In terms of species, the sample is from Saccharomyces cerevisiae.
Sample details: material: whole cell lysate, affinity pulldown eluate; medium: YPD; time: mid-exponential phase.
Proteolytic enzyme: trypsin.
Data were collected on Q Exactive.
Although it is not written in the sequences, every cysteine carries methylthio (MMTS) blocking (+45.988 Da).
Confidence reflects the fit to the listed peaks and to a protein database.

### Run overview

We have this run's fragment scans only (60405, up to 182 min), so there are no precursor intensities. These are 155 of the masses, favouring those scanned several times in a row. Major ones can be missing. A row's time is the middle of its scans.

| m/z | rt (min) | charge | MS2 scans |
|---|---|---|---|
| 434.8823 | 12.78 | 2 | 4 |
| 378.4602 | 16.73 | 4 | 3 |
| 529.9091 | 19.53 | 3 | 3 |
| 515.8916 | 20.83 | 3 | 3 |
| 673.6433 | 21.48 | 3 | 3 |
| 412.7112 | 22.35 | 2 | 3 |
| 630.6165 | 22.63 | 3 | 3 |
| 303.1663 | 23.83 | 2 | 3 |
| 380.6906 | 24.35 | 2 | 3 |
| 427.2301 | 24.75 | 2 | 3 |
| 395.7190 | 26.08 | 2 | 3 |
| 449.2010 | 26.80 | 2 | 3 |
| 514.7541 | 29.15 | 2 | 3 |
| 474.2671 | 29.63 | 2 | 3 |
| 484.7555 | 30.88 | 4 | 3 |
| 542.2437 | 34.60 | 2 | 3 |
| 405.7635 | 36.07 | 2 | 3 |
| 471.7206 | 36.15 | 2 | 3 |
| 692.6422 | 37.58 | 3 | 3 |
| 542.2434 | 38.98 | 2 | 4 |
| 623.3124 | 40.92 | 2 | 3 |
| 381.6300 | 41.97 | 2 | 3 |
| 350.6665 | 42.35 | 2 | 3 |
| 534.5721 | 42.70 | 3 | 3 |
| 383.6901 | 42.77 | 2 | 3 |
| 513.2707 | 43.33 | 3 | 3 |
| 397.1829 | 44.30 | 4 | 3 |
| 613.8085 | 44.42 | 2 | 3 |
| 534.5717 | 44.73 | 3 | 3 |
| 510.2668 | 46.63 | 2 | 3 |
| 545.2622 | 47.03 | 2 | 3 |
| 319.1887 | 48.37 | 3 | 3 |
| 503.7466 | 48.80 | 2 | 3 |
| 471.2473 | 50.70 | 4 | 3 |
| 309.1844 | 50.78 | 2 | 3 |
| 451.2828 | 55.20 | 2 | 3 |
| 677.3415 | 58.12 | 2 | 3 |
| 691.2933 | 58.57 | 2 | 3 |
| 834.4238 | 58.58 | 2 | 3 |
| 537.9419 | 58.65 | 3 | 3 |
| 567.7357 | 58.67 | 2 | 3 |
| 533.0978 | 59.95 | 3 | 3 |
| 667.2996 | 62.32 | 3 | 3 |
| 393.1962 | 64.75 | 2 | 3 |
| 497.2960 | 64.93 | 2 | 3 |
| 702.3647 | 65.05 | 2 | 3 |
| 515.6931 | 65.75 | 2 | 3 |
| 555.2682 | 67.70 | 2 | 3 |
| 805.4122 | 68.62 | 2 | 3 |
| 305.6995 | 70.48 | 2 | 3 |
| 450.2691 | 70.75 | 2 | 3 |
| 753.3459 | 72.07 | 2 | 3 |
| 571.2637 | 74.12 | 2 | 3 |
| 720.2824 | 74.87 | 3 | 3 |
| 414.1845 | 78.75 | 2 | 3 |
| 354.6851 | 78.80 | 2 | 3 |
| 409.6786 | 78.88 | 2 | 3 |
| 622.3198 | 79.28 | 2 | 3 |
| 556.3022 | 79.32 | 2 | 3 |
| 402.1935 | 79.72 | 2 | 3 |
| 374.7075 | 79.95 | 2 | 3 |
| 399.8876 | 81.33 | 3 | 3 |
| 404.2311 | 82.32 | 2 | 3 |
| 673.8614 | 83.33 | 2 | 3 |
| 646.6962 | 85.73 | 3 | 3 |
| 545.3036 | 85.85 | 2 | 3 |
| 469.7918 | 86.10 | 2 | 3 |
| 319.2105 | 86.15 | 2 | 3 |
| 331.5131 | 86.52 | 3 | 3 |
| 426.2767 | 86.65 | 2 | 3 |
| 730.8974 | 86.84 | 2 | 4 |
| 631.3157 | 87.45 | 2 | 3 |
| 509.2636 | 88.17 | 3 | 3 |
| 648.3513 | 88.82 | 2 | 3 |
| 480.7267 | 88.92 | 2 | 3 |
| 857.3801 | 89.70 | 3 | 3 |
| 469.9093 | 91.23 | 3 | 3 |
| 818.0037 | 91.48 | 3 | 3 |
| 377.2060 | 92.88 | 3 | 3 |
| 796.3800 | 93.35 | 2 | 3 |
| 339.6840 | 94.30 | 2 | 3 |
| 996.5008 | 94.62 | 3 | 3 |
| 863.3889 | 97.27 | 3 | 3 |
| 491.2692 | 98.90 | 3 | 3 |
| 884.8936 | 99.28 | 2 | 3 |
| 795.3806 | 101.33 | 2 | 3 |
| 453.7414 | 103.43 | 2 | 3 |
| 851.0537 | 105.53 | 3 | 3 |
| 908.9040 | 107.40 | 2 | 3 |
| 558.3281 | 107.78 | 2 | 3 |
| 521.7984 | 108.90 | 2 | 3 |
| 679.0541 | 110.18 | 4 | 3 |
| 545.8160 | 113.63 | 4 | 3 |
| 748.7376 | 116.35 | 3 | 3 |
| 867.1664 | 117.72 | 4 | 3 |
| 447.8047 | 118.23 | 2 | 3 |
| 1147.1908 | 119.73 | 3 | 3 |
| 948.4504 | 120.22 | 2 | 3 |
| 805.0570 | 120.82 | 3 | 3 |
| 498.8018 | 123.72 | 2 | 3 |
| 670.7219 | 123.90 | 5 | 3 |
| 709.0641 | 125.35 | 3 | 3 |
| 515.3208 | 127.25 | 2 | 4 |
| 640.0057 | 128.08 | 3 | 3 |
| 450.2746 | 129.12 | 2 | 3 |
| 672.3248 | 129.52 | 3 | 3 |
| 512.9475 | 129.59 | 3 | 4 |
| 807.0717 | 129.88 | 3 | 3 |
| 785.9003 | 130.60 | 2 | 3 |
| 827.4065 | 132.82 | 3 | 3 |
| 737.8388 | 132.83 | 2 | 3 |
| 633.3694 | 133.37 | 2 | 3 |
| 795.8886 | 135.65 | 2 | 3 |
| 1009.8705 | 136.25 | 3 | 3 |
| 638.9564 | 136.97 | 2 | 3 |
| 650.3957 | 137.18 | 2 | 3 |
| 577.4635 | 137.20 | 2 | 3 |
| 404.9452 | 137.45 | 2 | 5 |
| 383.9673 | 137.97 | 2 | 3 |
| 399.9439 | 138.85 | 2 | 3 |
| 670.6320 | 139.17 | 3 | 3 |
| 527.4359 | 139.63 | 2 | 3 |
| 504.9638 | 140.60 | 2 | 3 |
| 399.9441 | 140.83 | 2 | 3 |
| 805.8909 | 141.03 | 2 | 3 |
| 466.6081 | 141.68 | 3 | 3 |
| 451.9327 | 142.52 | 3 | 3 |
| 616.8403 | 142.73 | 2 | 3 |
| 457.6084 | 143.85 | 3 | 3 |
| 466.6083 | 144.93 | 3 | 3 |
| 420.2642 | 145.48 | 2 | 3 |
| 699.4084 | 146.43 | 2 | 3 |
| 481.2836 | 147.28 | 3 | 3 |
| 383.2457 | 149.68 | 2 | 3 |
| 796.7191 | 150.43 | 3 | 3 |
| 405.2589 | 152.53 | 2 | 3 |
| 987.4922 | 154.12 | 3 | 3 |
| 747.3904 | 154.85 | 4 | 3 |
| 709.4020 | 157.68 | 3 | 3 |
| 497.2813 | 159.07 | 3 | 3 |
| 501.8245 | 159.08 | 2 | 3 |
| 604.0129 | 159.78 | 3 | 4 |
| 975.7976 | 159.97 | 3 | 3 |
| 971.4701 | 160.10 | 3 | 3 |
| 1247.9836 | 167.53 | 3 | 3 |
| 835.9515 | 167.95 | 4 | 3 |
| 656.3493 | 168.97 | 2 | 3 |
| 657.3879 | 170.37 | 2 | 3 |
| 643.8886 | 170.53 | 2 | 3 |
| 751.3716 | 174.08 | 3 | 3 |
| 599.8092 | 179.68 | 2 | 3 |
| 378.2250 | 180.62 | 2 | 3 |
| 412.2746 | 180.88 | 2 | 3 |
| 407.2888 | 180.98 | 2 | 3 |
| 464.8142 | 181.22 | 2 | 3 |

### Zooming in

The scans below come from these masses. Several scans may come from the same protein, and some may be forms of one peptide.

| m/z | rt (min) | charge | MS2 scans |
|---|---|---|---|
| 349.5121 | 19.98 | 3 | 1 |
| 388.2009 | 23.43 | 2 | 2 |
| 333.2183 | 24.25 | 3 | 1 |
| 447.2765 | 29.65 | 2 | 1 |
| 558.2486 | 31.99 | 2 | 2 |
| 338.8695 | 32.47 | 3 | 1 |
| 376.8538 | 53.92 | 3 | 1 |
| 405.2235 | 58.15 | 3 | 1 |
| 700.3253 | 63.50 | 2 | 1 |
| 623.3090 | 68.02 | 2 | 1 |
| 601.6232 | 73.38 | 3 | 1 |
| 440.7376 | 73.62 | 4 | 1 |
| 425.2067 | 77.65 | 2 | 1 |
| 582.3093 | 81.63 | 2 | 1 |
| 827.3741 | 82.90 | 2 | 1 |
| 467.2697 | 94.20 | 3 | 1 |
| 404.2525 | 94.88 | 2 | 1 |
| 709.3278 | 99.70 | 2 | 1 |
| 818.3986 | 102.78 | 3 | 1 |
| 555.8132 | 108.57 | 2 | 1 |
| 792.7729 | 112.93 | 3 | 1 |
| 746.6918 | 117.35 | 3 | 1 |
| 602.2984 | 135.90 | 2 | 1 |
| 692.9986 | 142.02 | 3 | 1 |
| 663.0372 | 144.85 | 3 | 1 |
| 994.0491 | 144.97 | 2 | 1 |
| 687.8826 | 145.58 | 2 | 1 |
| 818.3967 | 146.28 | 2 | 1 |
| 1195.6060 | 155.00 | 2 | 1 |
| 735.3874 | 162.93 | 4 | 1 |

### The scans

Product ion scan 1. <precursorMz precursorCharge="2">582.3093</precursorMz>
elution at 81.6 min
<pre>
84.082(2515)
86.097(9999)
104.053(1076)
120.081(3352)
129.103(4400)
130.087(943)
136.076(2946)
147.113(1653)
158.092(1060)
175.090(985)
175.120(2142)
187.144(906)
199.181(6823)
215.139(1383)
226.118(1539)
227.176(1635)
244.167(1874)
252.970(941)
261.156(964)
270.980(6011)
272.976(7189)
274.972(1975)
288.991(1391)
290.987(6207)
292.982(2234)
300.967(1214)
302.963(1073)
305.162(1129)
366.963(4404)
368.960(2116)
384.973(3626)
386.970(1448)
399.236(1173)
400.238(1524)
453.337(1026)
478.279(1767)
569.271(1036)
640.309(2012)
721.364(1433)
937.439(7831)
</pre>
Likeliest peptide: LISEQDGVFR (prob. 90%)
What each peak is: 175.120 [y1] | 478.279 [y4] | 721.364 [y6] | 937.439 [y8] | 227.176 [b2] | 158.092 [y1-NH3] | 305.162 [y2-NH3] | 199.181 [a2] | 86.097 [L/I immonium] | 120.081 [F immonium]

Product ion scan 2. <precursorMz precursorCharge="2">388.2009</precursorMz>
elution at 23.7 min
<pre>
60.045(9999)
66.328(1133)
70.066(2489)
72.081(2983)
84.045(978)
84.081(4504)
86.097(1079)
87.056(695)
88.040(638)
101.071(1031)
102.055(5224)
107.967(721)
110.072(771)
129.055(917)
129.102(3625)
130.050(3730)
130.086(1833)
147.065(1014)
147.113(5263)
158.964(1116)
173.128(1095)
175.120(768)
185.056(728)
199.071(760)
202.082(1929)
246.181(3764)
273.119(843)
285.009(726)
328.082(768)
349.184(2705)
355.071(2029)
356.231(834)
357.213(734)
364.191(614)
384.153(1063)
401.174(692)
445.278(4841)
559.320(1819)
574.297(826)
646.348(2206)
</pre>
Likeliest peptide: (+42.01)-SSNAQVK (prob. 99%)
What each peak is: 147.113 [y1] | 246.181 [y2] | 445.278 [y4] | 559.320 [y5] | 646.348 [y6] | 130.050 [b1] | 129.102 [y1-H2O] | 130.086 [y1-NH3] | 356.231 [y3-H2O] | 357.213 [y3-NH3] | 199.071 [b2-H2O] | 384.153 [b4-H2O] | 102.055 [a1] | 202.082 [internal SN] | 273.119 [internal SNA] | 60.045 [S immonium] | 72.081 [V immonium] | 84.045 [Q-NH3 immonium] | 84.081 [K-NH3 immonium] | 87.056 [N immonium] | 101.071 [Q immonium]

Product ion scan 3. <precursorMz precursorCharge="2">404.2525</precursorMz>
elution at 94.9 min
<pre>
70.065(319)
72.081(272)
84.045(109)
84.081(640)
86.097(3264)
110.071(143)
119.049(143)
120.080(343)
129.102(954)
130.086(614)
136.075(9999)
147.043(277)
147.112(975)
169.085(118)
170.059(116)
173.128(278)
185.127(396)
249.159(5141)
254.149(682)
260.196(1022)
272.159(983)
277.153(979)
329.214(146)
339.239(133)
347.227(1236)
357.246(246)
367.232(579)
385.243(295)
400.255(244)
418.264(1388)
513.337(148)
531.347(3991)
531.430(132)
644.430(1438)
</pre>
Likeliest peptide: YLLASLK (prob. 99%)
What each peak is: 147.112 [y1] | 260.196 [y2] | 347.227 [y3] | 418.264 [y4] | 531.347 [y5] | 644.430 [y6] | 277.153 [b2] | 129.102 [y1-H2O] | 130.086 [y1-NH3] | 329.214 [y3-H2O] | 400.255 [y4-H2O] | 513.337 [y5-H2O] | 249.159 [a2] | 185.127 [internal LA] | 254.149 [internal LAS-H2O] | 272.159 [internal LAS] | 385.243 [internal LLAS] | 84.081 [K-NH3 immonium] | 86.097 [L/I immonium] | 136.075 [Y immonium]

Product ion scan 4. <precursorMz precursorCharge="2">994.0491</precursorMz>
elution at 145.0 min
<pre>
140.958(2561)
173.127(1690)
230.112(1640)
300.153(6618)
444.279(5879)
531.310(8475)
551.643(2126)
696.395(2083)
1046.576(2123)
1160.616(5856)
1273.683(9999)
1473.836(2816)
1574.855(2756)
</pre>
Likeliest peptide: IGELTTVINTTEAISPSLK (prob. 90%)
What each peak is: 444.279 [y4] | 531.310 [y5] | 1046.576 [y10] | 1160.616 [y11] | 1273.683 [y12] | 1473.836 [y14] | 1574.855 [y15] | 300.153 [b3] | 696.395 [b7-H2O]

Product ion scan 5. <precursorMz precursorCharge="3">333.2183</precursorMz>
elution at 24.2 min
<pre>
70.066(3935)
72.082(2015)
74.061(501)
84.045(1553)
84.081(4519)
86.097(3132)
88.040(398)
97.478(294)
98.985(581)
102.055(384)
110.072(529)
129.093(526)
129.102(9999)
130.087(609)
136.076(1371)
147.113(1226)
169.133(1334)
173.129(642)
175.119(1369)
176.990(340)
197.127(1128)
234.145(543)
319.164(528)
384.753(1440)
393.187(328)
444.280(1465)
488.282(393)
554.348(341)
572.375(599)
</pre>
Likeliest peptide: TKPVKPLSK (prob. 99%)
What each peak is: 147.113 [y1] | 74.061 [y1²⁺] | 234.145 [y2] | 444.280 [y4] | 572.375 [y5] | 384.753 [y7²⁺] | 129.102 [y1-H2O] | 130.087 [y1-NH3] | 70.066 [P immonium] | 72.082 [V immonium] | 84.081 [K-NH3 immonium] | 86.097 [L/I immonium]

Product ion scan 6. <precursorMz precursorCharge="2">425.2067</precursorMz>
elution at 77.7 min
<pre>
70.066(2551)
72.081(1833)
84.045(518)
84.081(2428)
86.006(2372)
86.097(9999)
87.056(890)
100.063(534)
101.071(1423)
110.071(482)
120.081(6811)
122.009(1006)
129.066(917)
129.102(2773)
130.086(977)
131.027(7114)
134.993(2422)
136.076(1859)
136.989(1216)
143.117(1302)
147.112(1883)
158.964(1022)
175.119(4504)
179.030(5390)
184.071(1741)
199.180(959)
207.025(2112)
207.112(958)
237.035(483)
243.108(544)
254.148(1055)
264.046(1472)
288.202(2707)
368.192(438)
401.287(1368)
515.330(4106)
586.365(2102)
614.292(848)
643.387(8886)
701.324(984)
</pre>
Likeliest peptide: GCGANILR (prob. 99%)
What each peak is: 175.119 [y1] | 288.202 [y2] | 401.287 [y3] | 515.330 [y4] | 586.365 [y5] | 643.387 [y6] | 207.025 [b2] | 264.046 [b3] | 179.030 [a2] | 101.071 [internal GA-CO] | 129.066 [internal GA] | 243.108 [internal GAN] | 86.097 [L/I immonium] | 87.056 [N immonium]

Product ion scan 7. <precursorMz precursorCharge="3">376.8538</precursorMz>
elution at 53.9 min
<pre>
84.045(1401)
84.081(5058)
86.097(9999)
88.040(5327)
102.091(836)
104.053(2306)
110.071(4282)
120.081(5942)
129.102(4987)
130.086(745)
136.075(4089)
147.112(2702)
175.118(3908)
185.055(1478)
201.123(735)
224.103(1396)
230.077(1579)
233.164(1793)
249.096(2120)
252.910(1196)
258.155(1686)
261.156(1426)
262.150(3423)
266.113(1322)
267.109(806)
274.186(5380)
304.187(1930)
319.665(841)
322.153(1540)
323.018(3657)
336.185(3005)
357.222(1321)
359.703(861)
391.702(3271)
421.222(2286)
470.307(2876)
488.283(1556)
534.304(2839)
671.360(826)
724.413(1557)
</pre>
Likeliest peptide: DNVEHLVM(+15.99)R (prob. 99%)
What each peak is: 175.118 [y1] | 322.153 [y2] | 421.222 [y3] | 534.304 [y4] | 671.360 [y5] | 336.185 [y5²⁺] | 230.077 [b2] | 258.155 [y2-CH4SO] | 357.222 [y3-CH4SO] | 470.307 [y4-CH4SO] | 304.187 [y5-CH4SO²⁺] | 391.702 [y6-H2O²⁺] | 88.040 [a1] | 84.045 [E-H2O immonium] | 86.097 [L/I immonium] | 104.053 [M immonium] | 110.071 [H immonium]

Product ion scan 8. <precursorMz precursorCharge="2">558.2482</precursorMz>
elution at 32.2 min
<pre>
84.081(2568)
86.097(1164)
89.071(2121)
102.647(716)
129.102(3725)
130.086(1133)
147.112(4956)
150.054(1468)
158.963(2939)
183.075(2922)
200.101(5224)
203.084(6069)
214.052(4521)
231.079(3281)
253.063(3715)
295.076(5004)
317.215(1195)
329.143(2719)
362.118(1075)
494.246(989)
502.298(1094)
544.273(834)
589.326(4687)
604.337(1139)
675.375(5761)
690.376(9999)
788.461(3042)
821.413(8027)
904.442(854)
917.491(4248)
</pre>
Likeliest peptide: M(+15.99)M(+15.99)MTSGQAVK (prob. 99%)
What each peak is: 147.112 [y1] | 317.215 [y3] | 502.298 [y5] | 589.326 [y6] | 690.376 [y7] | 821.413 [y8] | 295.076 [b2] | 129.102 [y1-H2O] | 130.086 [y1-NH3] | 231.079 [b2-CH4SO] | 362.118 [b3-CH4SO] | 84.081 [K-NH3 immonium]

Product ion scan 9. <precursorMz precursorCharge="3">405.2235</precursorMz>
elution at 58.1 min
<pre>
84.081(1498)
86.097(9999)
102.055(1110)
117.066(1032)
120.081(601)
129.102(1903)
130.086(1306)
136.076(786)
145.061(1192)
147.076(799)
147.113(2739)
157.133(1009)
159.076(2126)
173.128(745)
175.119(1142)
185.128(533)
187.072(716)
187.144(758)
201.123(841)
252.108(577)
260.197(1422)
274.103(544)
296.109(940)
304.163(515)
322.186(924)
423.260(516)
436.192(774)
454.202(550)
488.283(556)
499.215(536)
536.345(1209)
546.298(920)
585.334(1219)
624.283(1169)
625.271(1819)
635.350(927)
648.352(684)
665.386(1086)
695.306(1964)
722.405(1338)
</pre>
Likeliest peptide: KGESNLPALER (prob. 80%)
What each peak is: 175.119 [y1] | 304.163 [y2] | 488.283 [y4] | 585.334 [y5] | 499.215 [b5-NH3] | 274.103 [internal GES] | 84.081 [K-NH3 immonium] | 86.097 [L/I immonium] | 102.055 [E immonium]

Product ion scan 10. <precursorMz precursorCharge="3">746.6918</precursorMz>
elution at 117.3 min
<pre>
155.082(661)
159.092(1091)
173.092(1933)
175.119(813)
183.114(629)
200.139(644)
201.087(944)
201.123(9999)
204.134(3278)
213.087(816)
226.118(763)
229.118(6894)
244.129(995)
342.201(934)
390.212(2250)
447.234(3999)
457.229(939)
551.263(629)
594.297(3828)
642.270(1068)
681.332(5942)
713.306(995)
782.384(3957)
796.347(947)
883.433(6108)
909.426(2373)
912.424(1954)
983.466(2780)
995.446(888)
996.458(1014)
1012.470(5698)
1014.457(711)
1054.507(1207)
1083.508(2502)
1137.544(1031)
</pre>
Likeliest peptide: DLIDKPDDAATAETTSFGWGK (prob. 99%)
What each peak is: 204.134 [y2] | 390.212 [y3] | 447.234 [y4] | 594.297 [y5] | 681.332 [y6] | 782.384 [y7] | 883.433 [y8] | 1012.470 [y9] | 1083.508 [y10] | 229.118 [b2] | 342.201 [b3] | 457.229 [b4] | 912.424 [b8] | 983.466 [b9] | 1054.507 [b10] | 995.446 [y9-NH3] | 996.458 [y19-H2O²⁺] | 1137.544 [b11-H2O] | 201.123 [a2] | 155.082 [internal AT-H2O] | 173.092 [internal AT] | 201.087 [internal AE] | 213.087 [internal PD] | 244.129 [internal DK] | 159.092 [W immonium]

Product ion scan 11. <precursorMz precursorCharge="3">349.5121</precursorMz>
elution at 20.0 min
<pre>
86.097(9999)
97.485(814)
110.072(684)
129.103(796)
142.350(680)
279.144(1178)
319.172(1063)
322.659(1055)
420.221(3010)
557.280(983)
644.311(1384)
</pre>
Likeliest peptide: LSTTSHTSGR (prob. 90%)
What each peak is: 319.172 [y3] | 420.221 [y4] | 557.280 [y5] | 279.144 [y5²⁺] | 644.311 [y6] | 322.659 [y6²⁺] | 86.097 [L/I immonium] | 110.072 [H immonium]

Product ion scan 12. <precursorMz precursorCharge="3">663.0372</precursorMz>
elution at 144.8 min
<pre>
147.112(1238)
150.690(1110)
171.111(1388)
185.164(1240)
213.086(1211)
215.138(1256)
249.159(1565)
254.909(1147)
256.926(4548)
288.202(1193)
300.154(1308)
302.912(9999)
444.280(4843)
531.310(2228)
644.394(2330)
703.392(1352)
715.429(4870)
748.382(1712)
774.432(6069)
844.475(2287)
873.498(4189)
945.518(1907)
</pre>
Same neutral mass as scan 4, at another charge and at about the same time. The peaks in common include scan 4's b3, y4 and y5.
Likeliest peptide: IGELTTVINTTEAISPSLK (prob. 99%)
What each peak is: 147.112 [y1] | 444.280 [y4] | 531.310 [y5] | 644.394 [y6] | 715.429 [y7] | 844.475 [y8] | 945.518 [y9] | 171.111 [b2] | 300.154 [b3]

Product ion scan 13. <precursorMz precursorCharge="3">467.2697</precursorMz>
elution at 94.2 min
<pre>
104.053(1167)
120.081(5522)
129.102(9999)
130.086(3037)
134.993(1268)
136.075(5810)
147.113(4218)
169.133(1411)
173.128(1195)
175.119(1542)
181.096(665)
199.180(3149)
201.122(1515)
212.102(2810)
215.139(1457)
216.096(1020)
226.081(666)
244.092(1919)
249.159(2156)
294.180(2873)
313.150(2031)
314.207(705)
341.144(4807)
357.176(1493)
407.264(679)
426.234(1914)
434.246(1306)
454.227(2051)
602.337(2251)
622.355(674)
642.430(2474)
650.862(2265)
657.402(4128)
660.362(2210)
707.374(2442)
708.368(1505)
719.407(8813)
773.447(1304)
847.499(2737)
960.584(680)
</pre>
Likeliest peptide: VPNELKPSQIFK (prob. 99%)
What each peak is: 147.113 [y1] | 294.180 [y2] | 407.264 [y3] | 622.355 [y5] | 719.407 [y6] | 847.499 [y7] | 960.584 [y8] | 602.337 [y10²⁺] | 650.862 [y11²⁺] | 434.246 [y11³⁺] | 129.102 [y1-H2O] | 130.086 [y1-NH3] | 169.133 [a2] | 313.150 [internal PSQ] | 341.144 [internal PNE] | 357.176 [internal NEL] | 426.234 [internal PSQI] | 454.227 [internal PNEL] | 120.081 [F immonium]

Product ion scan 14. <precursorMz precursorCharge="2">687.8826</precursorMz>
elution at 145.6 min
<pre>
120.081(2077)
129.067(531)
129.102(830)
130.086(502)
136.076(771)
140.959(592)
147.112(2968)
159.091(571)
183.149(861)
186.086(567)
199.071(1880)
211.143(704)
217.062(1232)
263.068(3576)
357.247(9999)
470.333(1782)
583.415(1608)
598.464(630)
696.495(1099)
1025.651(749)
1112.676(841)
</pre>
Likeliest peptide: M(+15.99)DSTDLILLPLK (prob. 99%)
What each peak is: 147.112 [y1] | 357.247 [y3] | 470.333 [y4] | 583.415 [y5] | 696.495 [y6] | 1025.651 [y9] | 1112.676 [y10] | 263.068 [b2] | 129.102 [y1-H2O] | 130.086 [y1-NH3] | 199.071 [b2-CH4SO] | 183.149 [internal LP-CO] | 211.143 [internal LP]

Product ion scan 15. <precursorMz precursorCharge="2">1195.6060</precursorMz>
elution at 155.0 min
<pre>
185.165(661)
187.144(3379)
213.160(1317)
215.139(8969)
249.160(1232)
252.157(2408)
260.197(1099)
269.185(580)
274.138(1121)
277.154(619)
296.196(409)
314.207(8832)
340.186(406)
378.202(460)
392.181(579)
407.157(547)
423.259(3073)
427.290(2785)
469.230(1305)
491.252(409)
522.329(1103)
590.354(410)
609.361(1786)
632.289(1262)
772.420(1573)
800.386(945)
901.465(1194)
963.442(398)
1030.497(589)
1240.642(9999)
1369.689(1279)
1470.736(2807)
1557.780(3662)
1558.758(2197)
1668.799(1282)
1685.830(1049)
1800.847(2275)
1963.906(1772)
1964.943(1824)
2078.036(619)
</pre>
Likeliest peptide: TLVLYDQSTEPLEEYSVYLK (prob. 99%)
What each peak is: 260.197 [y2] | 423.259 [y3] | 522.329 [y4] | 609.361 [y5] | 772.420 [y6] | 901.465 [y7] | 1030.497 [y8] | 1240.642 [y10] | 1369.689 [y11] | 1470.736 [y12] | 1557.780 [y13] | 1685.830 [y14] | 1800.847 [y15] | 1963.906 [y16] | 215.139 [b2] | 314.207 [b3] | 427.290 [b4] | 590.354 [b5] | 1668.799 [y14-NH3] | 296.196 [b3-H2O] | 187.144 [a2] | 185.165 [internal LV-CO] | 213.160 [internal LV] | 249.160 [internal LY-CO] | 277.154 [internal LY] | 340.186 [internal EPL] | 392.181 [internal LYD] | 407.157 [internal YDQ] | 469.230 [internal EPLE] | 491.252 [internal VLYD] | 632.289 [internal PLEEY]

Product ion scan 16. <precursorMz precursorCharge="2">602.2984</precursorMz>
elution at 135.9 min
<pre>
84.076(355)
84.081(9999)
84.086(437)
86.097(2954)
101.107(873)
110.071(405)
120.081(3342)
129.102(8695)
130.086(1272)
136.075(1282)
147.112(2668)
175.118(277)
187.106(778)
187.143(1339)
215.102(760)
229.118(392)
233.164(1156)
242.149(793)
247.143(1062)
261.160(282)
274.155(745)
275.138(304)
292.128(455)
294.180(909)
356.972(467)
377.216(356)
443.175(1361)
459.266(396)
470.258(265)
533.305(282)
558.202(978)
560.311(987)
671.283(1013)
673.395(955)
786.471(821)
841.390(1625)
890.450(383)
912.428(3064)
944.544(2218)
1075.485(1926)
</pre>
Likeliest peptide: KYAGILDCFK (prob. 99%)
What each peak is: 147.112 [y1] | 294.180 [y2] | 443.175 [y3] | 558.202 [y4] | 671.283 [y5] | 841.390 [y7] | 912.428 [y8] | 1075.485 [y9] | 533.305 [b5] | 129.102 [y1-H2O] | 130.086 [y1-NH3] | 274.155 [b2-H2O] | 275.138 [b2-NH3] | 101.107 [a1] | 229.118 [internal LD] | 242.149 [internal AGI] | 292.128 [internal YAG] | 84.081 [K-NH3 immonium] | 86.097 [L/I immonium] | 120.081 [F immonium] | 136.075 [Y immonium]

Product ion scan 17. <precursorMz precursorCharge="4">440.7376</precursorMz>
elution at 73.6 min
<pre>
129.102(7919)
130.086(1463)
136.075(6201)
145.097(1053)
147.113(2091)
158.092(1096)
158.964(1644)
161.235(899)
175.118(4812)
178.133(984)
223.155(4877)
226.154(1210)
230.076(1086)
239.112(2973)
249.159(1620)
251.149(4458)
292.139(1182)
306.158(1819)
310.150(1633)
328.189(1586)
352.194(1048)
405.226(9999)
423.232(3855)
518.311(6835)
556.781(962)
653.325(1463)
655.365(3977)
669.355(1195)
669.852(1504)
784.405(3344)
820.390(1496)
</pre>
Likeliest peptide: ATHLPKDNVEHLVMR (prob. 99%)
What each peak is: 175.118 [y1] | 306.158 [y2] | 405.226 [y3] | 518.311 [y4] | 655.365 [y5] | 328.189 [y5²⁺] | 784.405 [y6] | 556.781 [y9²⁺] | 669.355 [y11²⁺] | 310.150 [b3] | 423.232 [b4] | 158.092 [y1-NH3] | 251.149 [y4-NH3²⁺] | 292.139 [b3-H2O] | 669.852 [b12-NH3²⁺] | 145.097 [a2] | 226.154 [internal PK] | 230.076 [internal DN] | 239.112 [internal TH] | 352.194 [internal THL]

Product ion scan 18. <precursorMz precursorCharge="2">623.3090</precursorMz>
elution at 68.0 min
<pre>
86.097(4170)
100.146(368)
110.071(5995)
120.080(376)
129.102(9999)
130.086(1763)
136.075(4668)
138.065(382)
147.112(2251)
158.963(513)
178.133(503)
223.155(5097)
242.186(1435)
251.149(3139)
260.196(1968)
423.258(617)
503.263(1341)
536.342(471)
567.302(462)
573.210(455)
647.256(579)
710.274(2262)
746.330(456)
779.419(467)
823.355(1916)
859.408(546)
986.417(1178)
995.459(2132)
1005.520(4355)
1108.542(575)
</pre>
Likeliest peptide: HIDNDDLYLK (prob. 99%)
What each peak is: 147.112 [y1] | 260.196 [y2] | 423.258 [y3] | 536.342 [y4] | 995.459 [y8] | 1108.542 [y9] | 251.149 [b2] | 710.274 [b6] | 823.355 [b7] | 986.417 [b8] | 129.102 [y1-H2O] | 130.086 [y1-NH3] | 242.186 [y2-H2O] | 223.155 [a2] | 86.097 [L/I immonium] | 110.071 [H immonium] | 136.075 [Y immonium]

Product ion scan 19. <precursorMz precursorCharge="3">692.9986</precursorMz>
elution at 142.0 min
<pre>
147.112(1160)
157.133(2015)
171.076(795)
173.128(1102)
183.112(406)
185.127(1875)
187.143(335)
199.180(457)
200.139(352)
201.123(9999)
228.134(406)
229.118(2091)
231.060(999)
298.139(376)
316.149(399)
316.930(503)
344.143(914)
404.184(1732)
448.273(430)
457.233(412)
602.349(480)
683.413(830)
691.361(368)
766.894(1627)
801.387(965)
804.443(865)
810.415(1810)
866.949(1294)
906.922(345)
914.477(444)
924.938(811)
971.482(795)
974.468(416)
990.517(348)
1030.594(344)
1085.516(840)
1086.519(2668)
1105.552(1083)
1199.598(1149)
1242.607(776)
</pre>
Likeliest peptide: DLSTAFAEHDWLNESTIK (prob. 99%)
What each peak is: 147.112 [y1] | 448.273 [y4] | 691.361 [y6] | 804.443 [y7] | 990.517 [y8] | 1105.552 [y9] | 1242.607 [y10] | 924.938 [y16²⁺] | 229.118 [b2] | 316.149 [b3] | 298.139 [b3-H2O] | 201.123 [a2] | 200.139 [internal LN-CO] | 228.134 [internal LN]

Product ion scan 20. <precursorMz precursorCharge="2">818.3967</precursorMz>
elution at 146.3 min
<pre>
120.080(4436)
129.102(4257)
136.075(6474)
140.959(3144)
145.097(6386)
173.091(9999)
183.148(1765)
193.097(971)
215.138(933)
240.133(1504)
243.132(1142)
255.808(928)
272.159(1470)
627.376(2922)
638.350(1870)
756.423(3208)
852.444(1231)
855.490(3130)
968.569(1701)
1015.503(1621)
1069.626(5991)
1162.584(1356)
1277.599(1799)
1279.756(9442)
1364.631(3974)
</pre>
Likeliest peptide: TAVSDFYDVYASVAK (prob. 99%)
What each peak is: 638.350 [y6] | 852.444 [y8] | 1015.503 [y9] | 1277.599 [y11] | 1364.631 [y12] | 173.091 [b2] | 272.159 [b3] | 129.102 [y1-H2O] | 145.097 [a2] | 120.080 [F immonium] | 136.075 [Y immonium]

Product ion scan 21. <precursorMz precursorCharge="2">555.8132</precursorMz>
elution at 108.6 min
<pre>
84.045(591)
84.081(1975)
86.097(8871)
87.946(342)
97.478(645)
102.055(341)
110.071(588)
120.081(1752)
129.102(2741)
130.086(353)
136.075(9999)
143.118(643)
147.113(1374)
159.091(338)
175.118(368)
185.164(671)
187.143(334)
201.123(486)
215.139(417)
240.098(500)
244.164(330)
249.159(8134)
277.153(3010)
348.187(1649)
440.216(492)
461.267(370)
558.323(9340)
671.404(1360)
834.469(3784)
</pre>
Likeliest peptide: YIYIPLGGSK (prob. 99%)
What each peak is: 147.113 [y1] | 348.187 [y4] | 461.267 [y5] | 558.323 [y6] | 671.404 [y7] | 834.469 [y8] | 277.153 [b2] | 440.216 [b3] | 129.102 [y1-H2O] | 130.086 [y1-NH3] | 249.159 [a2] | 84.081 [K-NH3 immonium] | 86.097 [L/I immonium] | 136.075 [Y immonium]

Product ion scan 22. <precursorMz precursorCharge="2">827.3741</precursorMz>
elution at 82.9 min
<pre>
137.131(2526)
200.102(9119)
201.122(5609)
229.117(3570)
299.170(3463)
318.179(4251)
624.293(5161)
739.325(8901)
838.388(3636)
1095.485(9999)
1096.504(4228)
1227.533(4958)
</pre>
Likeliest peptide: EVAQMEQVDFQDSK (prob. 90%)
What each peak is: 624.293 [y5] | 739.325 [y6] | 838.388 [y7] | 1095.485 [y9] | 229.117 [b2] | 201.122 [a2] | 200.102 [internal AQ] | 299.170 [internal VAQ]

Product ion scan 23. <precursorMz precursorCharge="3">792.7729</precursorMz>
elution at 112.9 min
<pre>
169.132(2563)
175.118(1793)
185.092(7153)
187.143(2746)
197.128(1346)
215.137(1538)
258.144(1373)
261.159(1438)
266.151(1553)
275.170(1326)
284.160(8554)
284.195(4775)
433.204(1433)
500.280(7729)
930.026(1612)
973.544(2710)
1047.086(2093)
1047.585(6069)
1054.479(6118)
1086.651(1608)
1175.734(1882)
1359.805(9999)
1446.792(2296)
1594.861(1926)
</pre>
Likeliest peptide: SPVFSGVTNQPSPIRPVLPQQK (prob. 90%)
What each peak is: 275.170 [y2] | 500.280 [y4] | 1175.734 [y10] | 1359.805 [y12] | 930.026 [y17²⁺] | 973.544 [y18²⁺] | 1047.086 [y19²⁺] | 185.092 [b2] | 284.160 [b3] | 258.144 [y2-NH3] | 266.151 [b3-H2O] | 169.132 [internal PV-CO] | 197.128 [internal PV]

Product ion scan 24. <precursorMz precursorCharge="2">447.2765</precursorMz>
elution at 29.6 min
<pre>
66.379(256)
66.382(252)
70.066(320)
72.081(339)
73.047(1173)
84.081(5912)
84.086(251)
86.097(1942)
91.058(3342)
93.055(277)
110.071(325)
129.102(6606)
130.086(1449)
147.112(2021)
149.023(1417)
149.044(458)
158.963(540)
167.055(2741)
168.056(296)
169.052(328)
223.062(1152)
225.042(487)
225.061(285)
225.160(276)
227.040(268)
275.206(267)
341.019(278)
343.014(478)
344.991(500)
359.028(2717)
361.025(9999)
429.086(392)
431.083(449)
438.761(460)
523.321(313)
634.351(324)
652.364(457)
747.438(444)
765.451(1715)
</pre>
Likeliest peptide: KLETFKK (prob. 95%)
What each peak is: 147.112 [y1] | 275.206 [y2] | 523.321 [y4] | 652.364 [y5] | 765.451 [y6] | 747.438 [b6] | 129.102 [y1-H2O] | 130.086 [y1-NH3] | 634.351 [y5-H2O] | 225.160 [b2-NH3] | 438.761 [precursor-NH3²⁺] | 84.081 [K-NH3 immonium] | 86.097 [L/I immonium]

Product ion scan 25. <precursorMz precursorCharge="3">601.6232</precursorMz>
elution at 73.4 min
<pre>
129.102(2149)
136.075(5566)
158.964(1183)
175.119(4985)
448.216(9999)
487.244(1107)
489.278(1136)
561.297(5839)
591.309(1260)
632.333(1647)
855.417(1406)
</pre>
Likeliest peptide: KGEIYTYGDGSAISADR (prob. 90%)
What each peak is: 175.119 [y1] | 448.216 [y4] | 561.297 [y5] | 632.333 [y6] | 591.309 [b5] | 855.417 [b7] | 136.075 [Y immonium]

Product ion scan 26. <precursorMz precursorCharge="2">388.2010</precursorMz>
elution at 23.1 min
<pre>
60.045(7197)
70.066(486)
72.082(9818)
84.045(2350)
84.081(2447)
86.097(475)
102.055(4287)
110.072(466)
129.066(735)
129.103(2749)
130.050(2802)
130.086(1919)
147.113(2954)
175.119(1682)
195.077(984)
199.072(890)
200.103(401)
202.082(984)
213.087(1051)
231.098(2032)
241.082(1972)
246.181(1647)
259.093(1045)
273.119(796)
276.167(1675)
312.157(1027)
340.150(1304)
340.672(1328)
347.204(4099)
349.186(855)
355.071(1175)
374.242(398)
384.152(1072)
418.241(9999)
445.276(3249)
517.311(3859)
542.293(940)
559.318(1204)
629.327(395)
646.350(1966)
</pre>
Same precursor as scan 2. Recurring here: that scan's b1, y1, y2, y4, y5 and y6.
Likeliest peptide: (+42.01)-SSNAQVK (prob. 98%)
What each peak is: 147.113 [y1] | 246.181 [y2] | 374.242 [y3] | 445.276 [y4] | 559.318 [y5] | 646.350 [y6] | 130.050 [b1] | 129.103 [y1-H2O] | 130.086 [y1-NH3] | 542.293 [y5-NH3] | 629.327 [y6-NH3] | 199.072 [b2-H2O] | 384.152 [b4-H2O] | 102.055 [a1] | 273.119 [internal SNA] | 60.045 [S immonium] | 72.082 [V immonium] | 84.045 [Q-NH3 immonium] | 84.081 [K-NH3 immonium]

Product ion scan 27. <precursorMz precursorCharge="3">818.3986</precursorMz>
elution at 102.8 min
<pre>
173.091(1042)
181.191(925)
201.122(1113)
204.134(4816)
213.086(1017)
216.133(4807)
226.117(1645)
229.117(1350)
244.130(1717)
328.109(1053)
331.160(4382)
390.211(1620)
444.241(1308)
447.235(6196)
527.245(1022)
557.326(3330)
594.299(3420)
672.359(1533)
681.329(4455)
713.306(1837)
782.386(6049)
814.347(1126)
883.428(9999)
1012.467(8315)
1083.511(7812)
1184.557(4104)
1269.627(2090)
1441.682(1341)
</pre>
Relative to scan 10, the neutral mass is about 215.12 Da heavier. Recurring here: scan 10's y3, y4, y5, y6, y7, y8, y9 and y10. Moved by the same mass: scan 10's b2 to 444.241 (b4 here), b3 to 557.326 (b5 here), b4 to 672.359 (b6 here), b10 to 1269.627 (b12 here).
Likeliest peptide: SKDLIDKPDDAATAETTSFGWGK (prob. 99%)
What each peak is: 204.134 [y2] | 390.211 [y3] | 447.235 [y4] | 594.299 [y5] | 681.329 [y6] | 782.386 [y7] | 883.428 [y8] | 1012.467 [y9] | 1083.511 [y10] | 1184.557 [y11] | 1441.682 [y14] | 216.133 [b2] | 331.160 [b3] | 444.241 [b4] | 557.326 [b5] | 672.359 [b6] | 1269.627 [b12] | 173.091 [internal AT] | 201.122 [internal DL-CO] | 213.086 [internal PD] | 229.117 [internal DL] | 244.130 [internal KD]

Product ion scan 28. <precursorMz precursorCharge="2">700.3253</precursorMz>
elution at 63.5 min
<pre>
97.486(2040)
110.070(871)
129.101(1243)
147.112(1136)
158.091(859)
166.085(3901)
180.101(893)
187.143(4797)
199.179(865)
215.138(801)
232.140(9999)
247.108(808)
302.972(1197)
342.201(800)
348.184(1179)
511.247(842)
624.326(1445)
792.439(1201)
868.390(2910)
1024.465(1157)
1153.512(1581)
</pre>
Likeliest peptide: VM(+15.99)EDEGVLYGGSK (prob. 90%)
What each peak is: 147.112 [y1] | 348.184 [y4] | 511.247 [y5] | 624.326 [y6] | 1153.512 [y11] | 247.108 [b2] | 129.101 [y1-H2O]

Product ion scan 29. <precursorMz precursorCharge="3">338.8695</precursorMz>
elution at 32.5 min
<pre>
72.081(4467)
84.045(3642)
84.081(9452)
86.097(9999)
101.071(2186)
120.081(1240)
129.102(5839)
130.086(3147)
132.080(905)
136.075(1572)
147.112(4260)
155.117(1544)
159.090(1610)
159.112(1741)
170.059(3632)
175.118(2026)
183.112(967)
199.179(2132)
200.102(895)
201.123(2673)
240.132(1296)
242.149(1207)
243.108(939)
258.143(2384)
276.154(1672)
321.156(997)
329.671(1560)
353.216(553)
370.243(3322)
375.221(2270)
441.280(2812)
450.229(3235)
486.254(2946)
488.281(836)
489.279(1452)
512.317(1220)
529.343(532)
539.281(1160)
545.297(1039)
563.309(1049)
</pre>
Likeliest peptide: KQLAAQVEK (prob. 99%)
What each peak is: 147.112 [y1] | 276.154 [y2] | 375.221 [y3] | 370.243 [b3] | 441.280 [b4] | 512.317 [b5] | 129.102 [y1-H2O] | 130.086 [y1-NH3] | 258.143 [y2-H2O] | 486.254 [y4-NH3] | 240.132 [b2-NH3] | 120.081 [b2-H2O²⁺] | 353.216 [b3-NH3] | 200.102 [internal AQ] | 242.149 [internal QL] | 72.081 [V immonium] | 84.045 [E-H2O immonium] | 84.081 [K-NH3 immonium] | 86.097 [L/I immonium] | 101.071 [Q immonium]

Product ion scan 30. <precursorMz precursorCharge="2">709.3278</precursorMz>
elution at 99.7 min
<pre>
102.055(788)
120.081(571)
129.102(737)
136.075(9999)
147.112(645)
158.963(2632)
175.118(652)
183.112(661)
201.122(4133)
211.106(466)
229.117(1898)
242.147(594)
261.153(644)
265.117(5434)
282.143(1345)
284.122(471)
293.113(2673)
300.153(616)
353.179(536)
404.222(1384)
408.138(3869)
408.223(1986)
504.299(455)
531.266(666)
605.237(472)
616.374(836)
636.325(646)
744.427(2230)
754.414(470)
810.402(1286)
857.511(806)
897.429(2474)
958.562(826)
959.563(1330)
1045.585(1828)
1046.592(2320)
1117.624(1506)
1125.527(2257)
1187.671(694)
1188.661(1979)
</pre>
Likeliest peptide: YEDLSSSDIFNK (prob. 99%)
What each peak is: 147.112 [y1] | 261.153 [y2] | 408.223 [y3] | 636.325 [y5] | 810.402 [y7] | 897.429 [y8] | 1125.527 [y10] | 293.113 [b2] | 408.138 [b3] | 129.102 [y1-H2O] | 353.179 [y6-H2O²⁺] | 265.117 [a2] | 183.112 [internal LS-H2O] | 201.122 [internal LS] | 229.117 [internal DL] | 102.055 [E immonium] | 120.081 [F immonium] | 136.075 [Y immonium]

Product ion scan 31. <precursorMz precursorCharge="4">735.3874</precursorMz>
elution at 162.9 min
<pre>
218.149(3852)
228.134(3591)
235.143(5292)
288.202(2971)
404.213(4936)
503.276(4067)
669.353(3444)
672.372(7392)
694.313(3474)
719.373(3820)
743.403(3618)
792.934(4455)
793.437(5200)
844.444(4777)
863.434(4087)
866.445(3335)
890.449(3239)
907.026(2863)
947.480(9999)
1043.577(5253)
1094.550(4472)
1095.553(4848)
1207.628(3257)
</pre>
Likeliest peptide: KESNFLIDFLM(+15.99)GGVSAAVAKTAASPIER (prob. 90%)
What each peak is: 672.372 [y6] | 743.403 [y7] | 844.444 [y8] | 1043.577 [y10] | 792.934 [y17²⁺] | 866.445 [y18²⁺] | 719.373 [b6] | 947.480 [b8] | 1094.550 [b9] | 1207.628 [b10] | 863.434 [b16²⁺] | 890.449 [b17-NH3²⁺] | 793.437 [y17²⁺ 13C] | 1095.553 [b9 13C]

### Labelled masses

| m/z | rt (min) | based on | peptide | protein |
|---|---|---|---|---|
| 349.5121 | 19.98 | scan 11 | LSTTSHTSGR | NPR1 |
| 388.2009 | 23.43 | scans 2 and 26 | (+42.01)-SSNAQVK | PET9 |
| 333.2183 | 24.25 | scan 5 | TKPVKPLSK | SEN1 |
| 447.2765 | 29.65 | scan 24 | KLETFKK | WBP1 (or a close relative) |
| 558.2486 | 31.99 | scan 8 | M(+15.99)M(+15.99)MTSGQAVK | PET9 (or a close relative) |
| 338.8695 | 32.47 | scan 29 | KQLAAQVEK | PGA2 |
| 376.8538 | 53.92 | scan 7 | DNVEHLVM(+15.99)R | RPN9 |
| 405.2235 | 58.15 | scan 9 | KGESNLPALER (uncertain) | INP52, if the peptide is right |
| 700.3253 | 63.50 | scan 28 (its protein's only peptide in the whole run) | VM(+15.99)EDEGVLYGGSK | YUR1 (rests on one peptide) |
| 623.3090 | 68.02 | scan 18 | HIDNDDLYLK | YPP1 |
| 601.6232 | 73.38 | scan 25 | KGEIYTYGDGSAISADR | YKL187C |
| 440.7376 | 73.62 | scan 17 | ATHLPKDNVEHLVMR | RPN9 |
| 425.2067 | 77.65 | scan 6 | GCGANILR | PET9 (or a close relative) |
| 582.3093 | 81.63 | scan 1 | LISEQDGVFR | INP52 |
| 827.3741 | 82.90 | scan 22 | EVAQMEQVDFQDSK | RFC5 |
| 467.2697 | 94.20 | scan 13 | VPNELKPSQIFK | SYS1 |
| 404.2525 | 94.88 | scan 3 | YLLASLK | RPN9 |
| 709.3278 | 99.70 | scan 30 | YEDLSSSDIFNK | KCH1 |
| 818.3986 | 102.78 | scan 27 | SKDLIDKPDDAATAETTSFGWGK | PGA2 |
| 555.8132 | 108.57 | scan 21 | YIYIPLGGSK | GUP1 |
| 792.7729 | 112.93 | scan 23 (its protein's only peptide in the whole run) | SPVFSGVTNQPSPIRPVLPQQK | SAK1 (rests on one peptide) |
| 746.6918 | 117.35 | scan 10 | DLIDKPDDAATAETTSFGWGK | PGA2 |
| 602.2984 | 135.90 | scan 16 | KYAGILDCFK | PET9 |
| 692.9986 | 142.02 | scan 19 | DLSTAFAEHDWLNESTIK | KHA1 |
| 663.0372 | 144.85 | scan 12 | IGELTTVINTTEAISPSLK | KHA1 |
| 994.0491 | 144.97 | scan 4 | IGELTTVINTTEAISPSLK | KHA1 |
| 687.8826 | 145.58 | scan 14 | M(+15.99)DSTDLILLPLK | KHA1 |
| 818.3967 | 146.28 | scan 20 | TAVSDFYDVYASVAK | SEN1 |
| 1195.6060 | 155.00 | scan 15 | TLVLYDQSTEPLEEYSVYLK | WBP1 |
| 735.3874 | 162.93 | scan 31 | KESNFLIDFLM(+15.99)GGVSAAVAKTAASPIER | PET9 |

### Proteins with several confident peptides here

- Scans 2, 6, 8, 16, 26 and 31: 5 peptides of ADP,ATP carrier protein 2 (PET9, P18239). These scans cover residues 2-8, 19-46, 66-75, 255-264 and 287-294 of its 318 residues. 2 of the peptides could also come from a close relative.
- Scans 3, 7 and 17: 3 peptides of 26S proteasome regulatory subunit RPN9 (RPN9, Q04062). These scans cover residues 81-87 and 316-330 of its 393 residues.
- Scans 4, 12, 14 and 19: 3 peptides of K(+)/H(+) antiporter 1 (KHA1, P40309). These scans cover residues 478-496, 643-654 and 774-791 of its 873 residues.
- Scans 5 and 20: 2 peptides of Helicase SEN1 (SEN1, Q00416). These scans cover residues 1009-1017 and 1189-1203 of its 2231 residues.
- Scans 10, 27 and 29: 3 peptides of Processing of GAS1 and ALP protein 2 (PGA2, P53903). These scans cover residues 48-56 and 66-88 of its 129 residues.
- Scans 15 and 24: 2 peptides of Dolichyl-diphosphooligosaccharide--protein glycosyltransferase subunit WBP1 (WBP1, P33767). These scans cover residues 26-45 and 422-428 of its 430 residues. 1 of the peptides could also come from a close relative.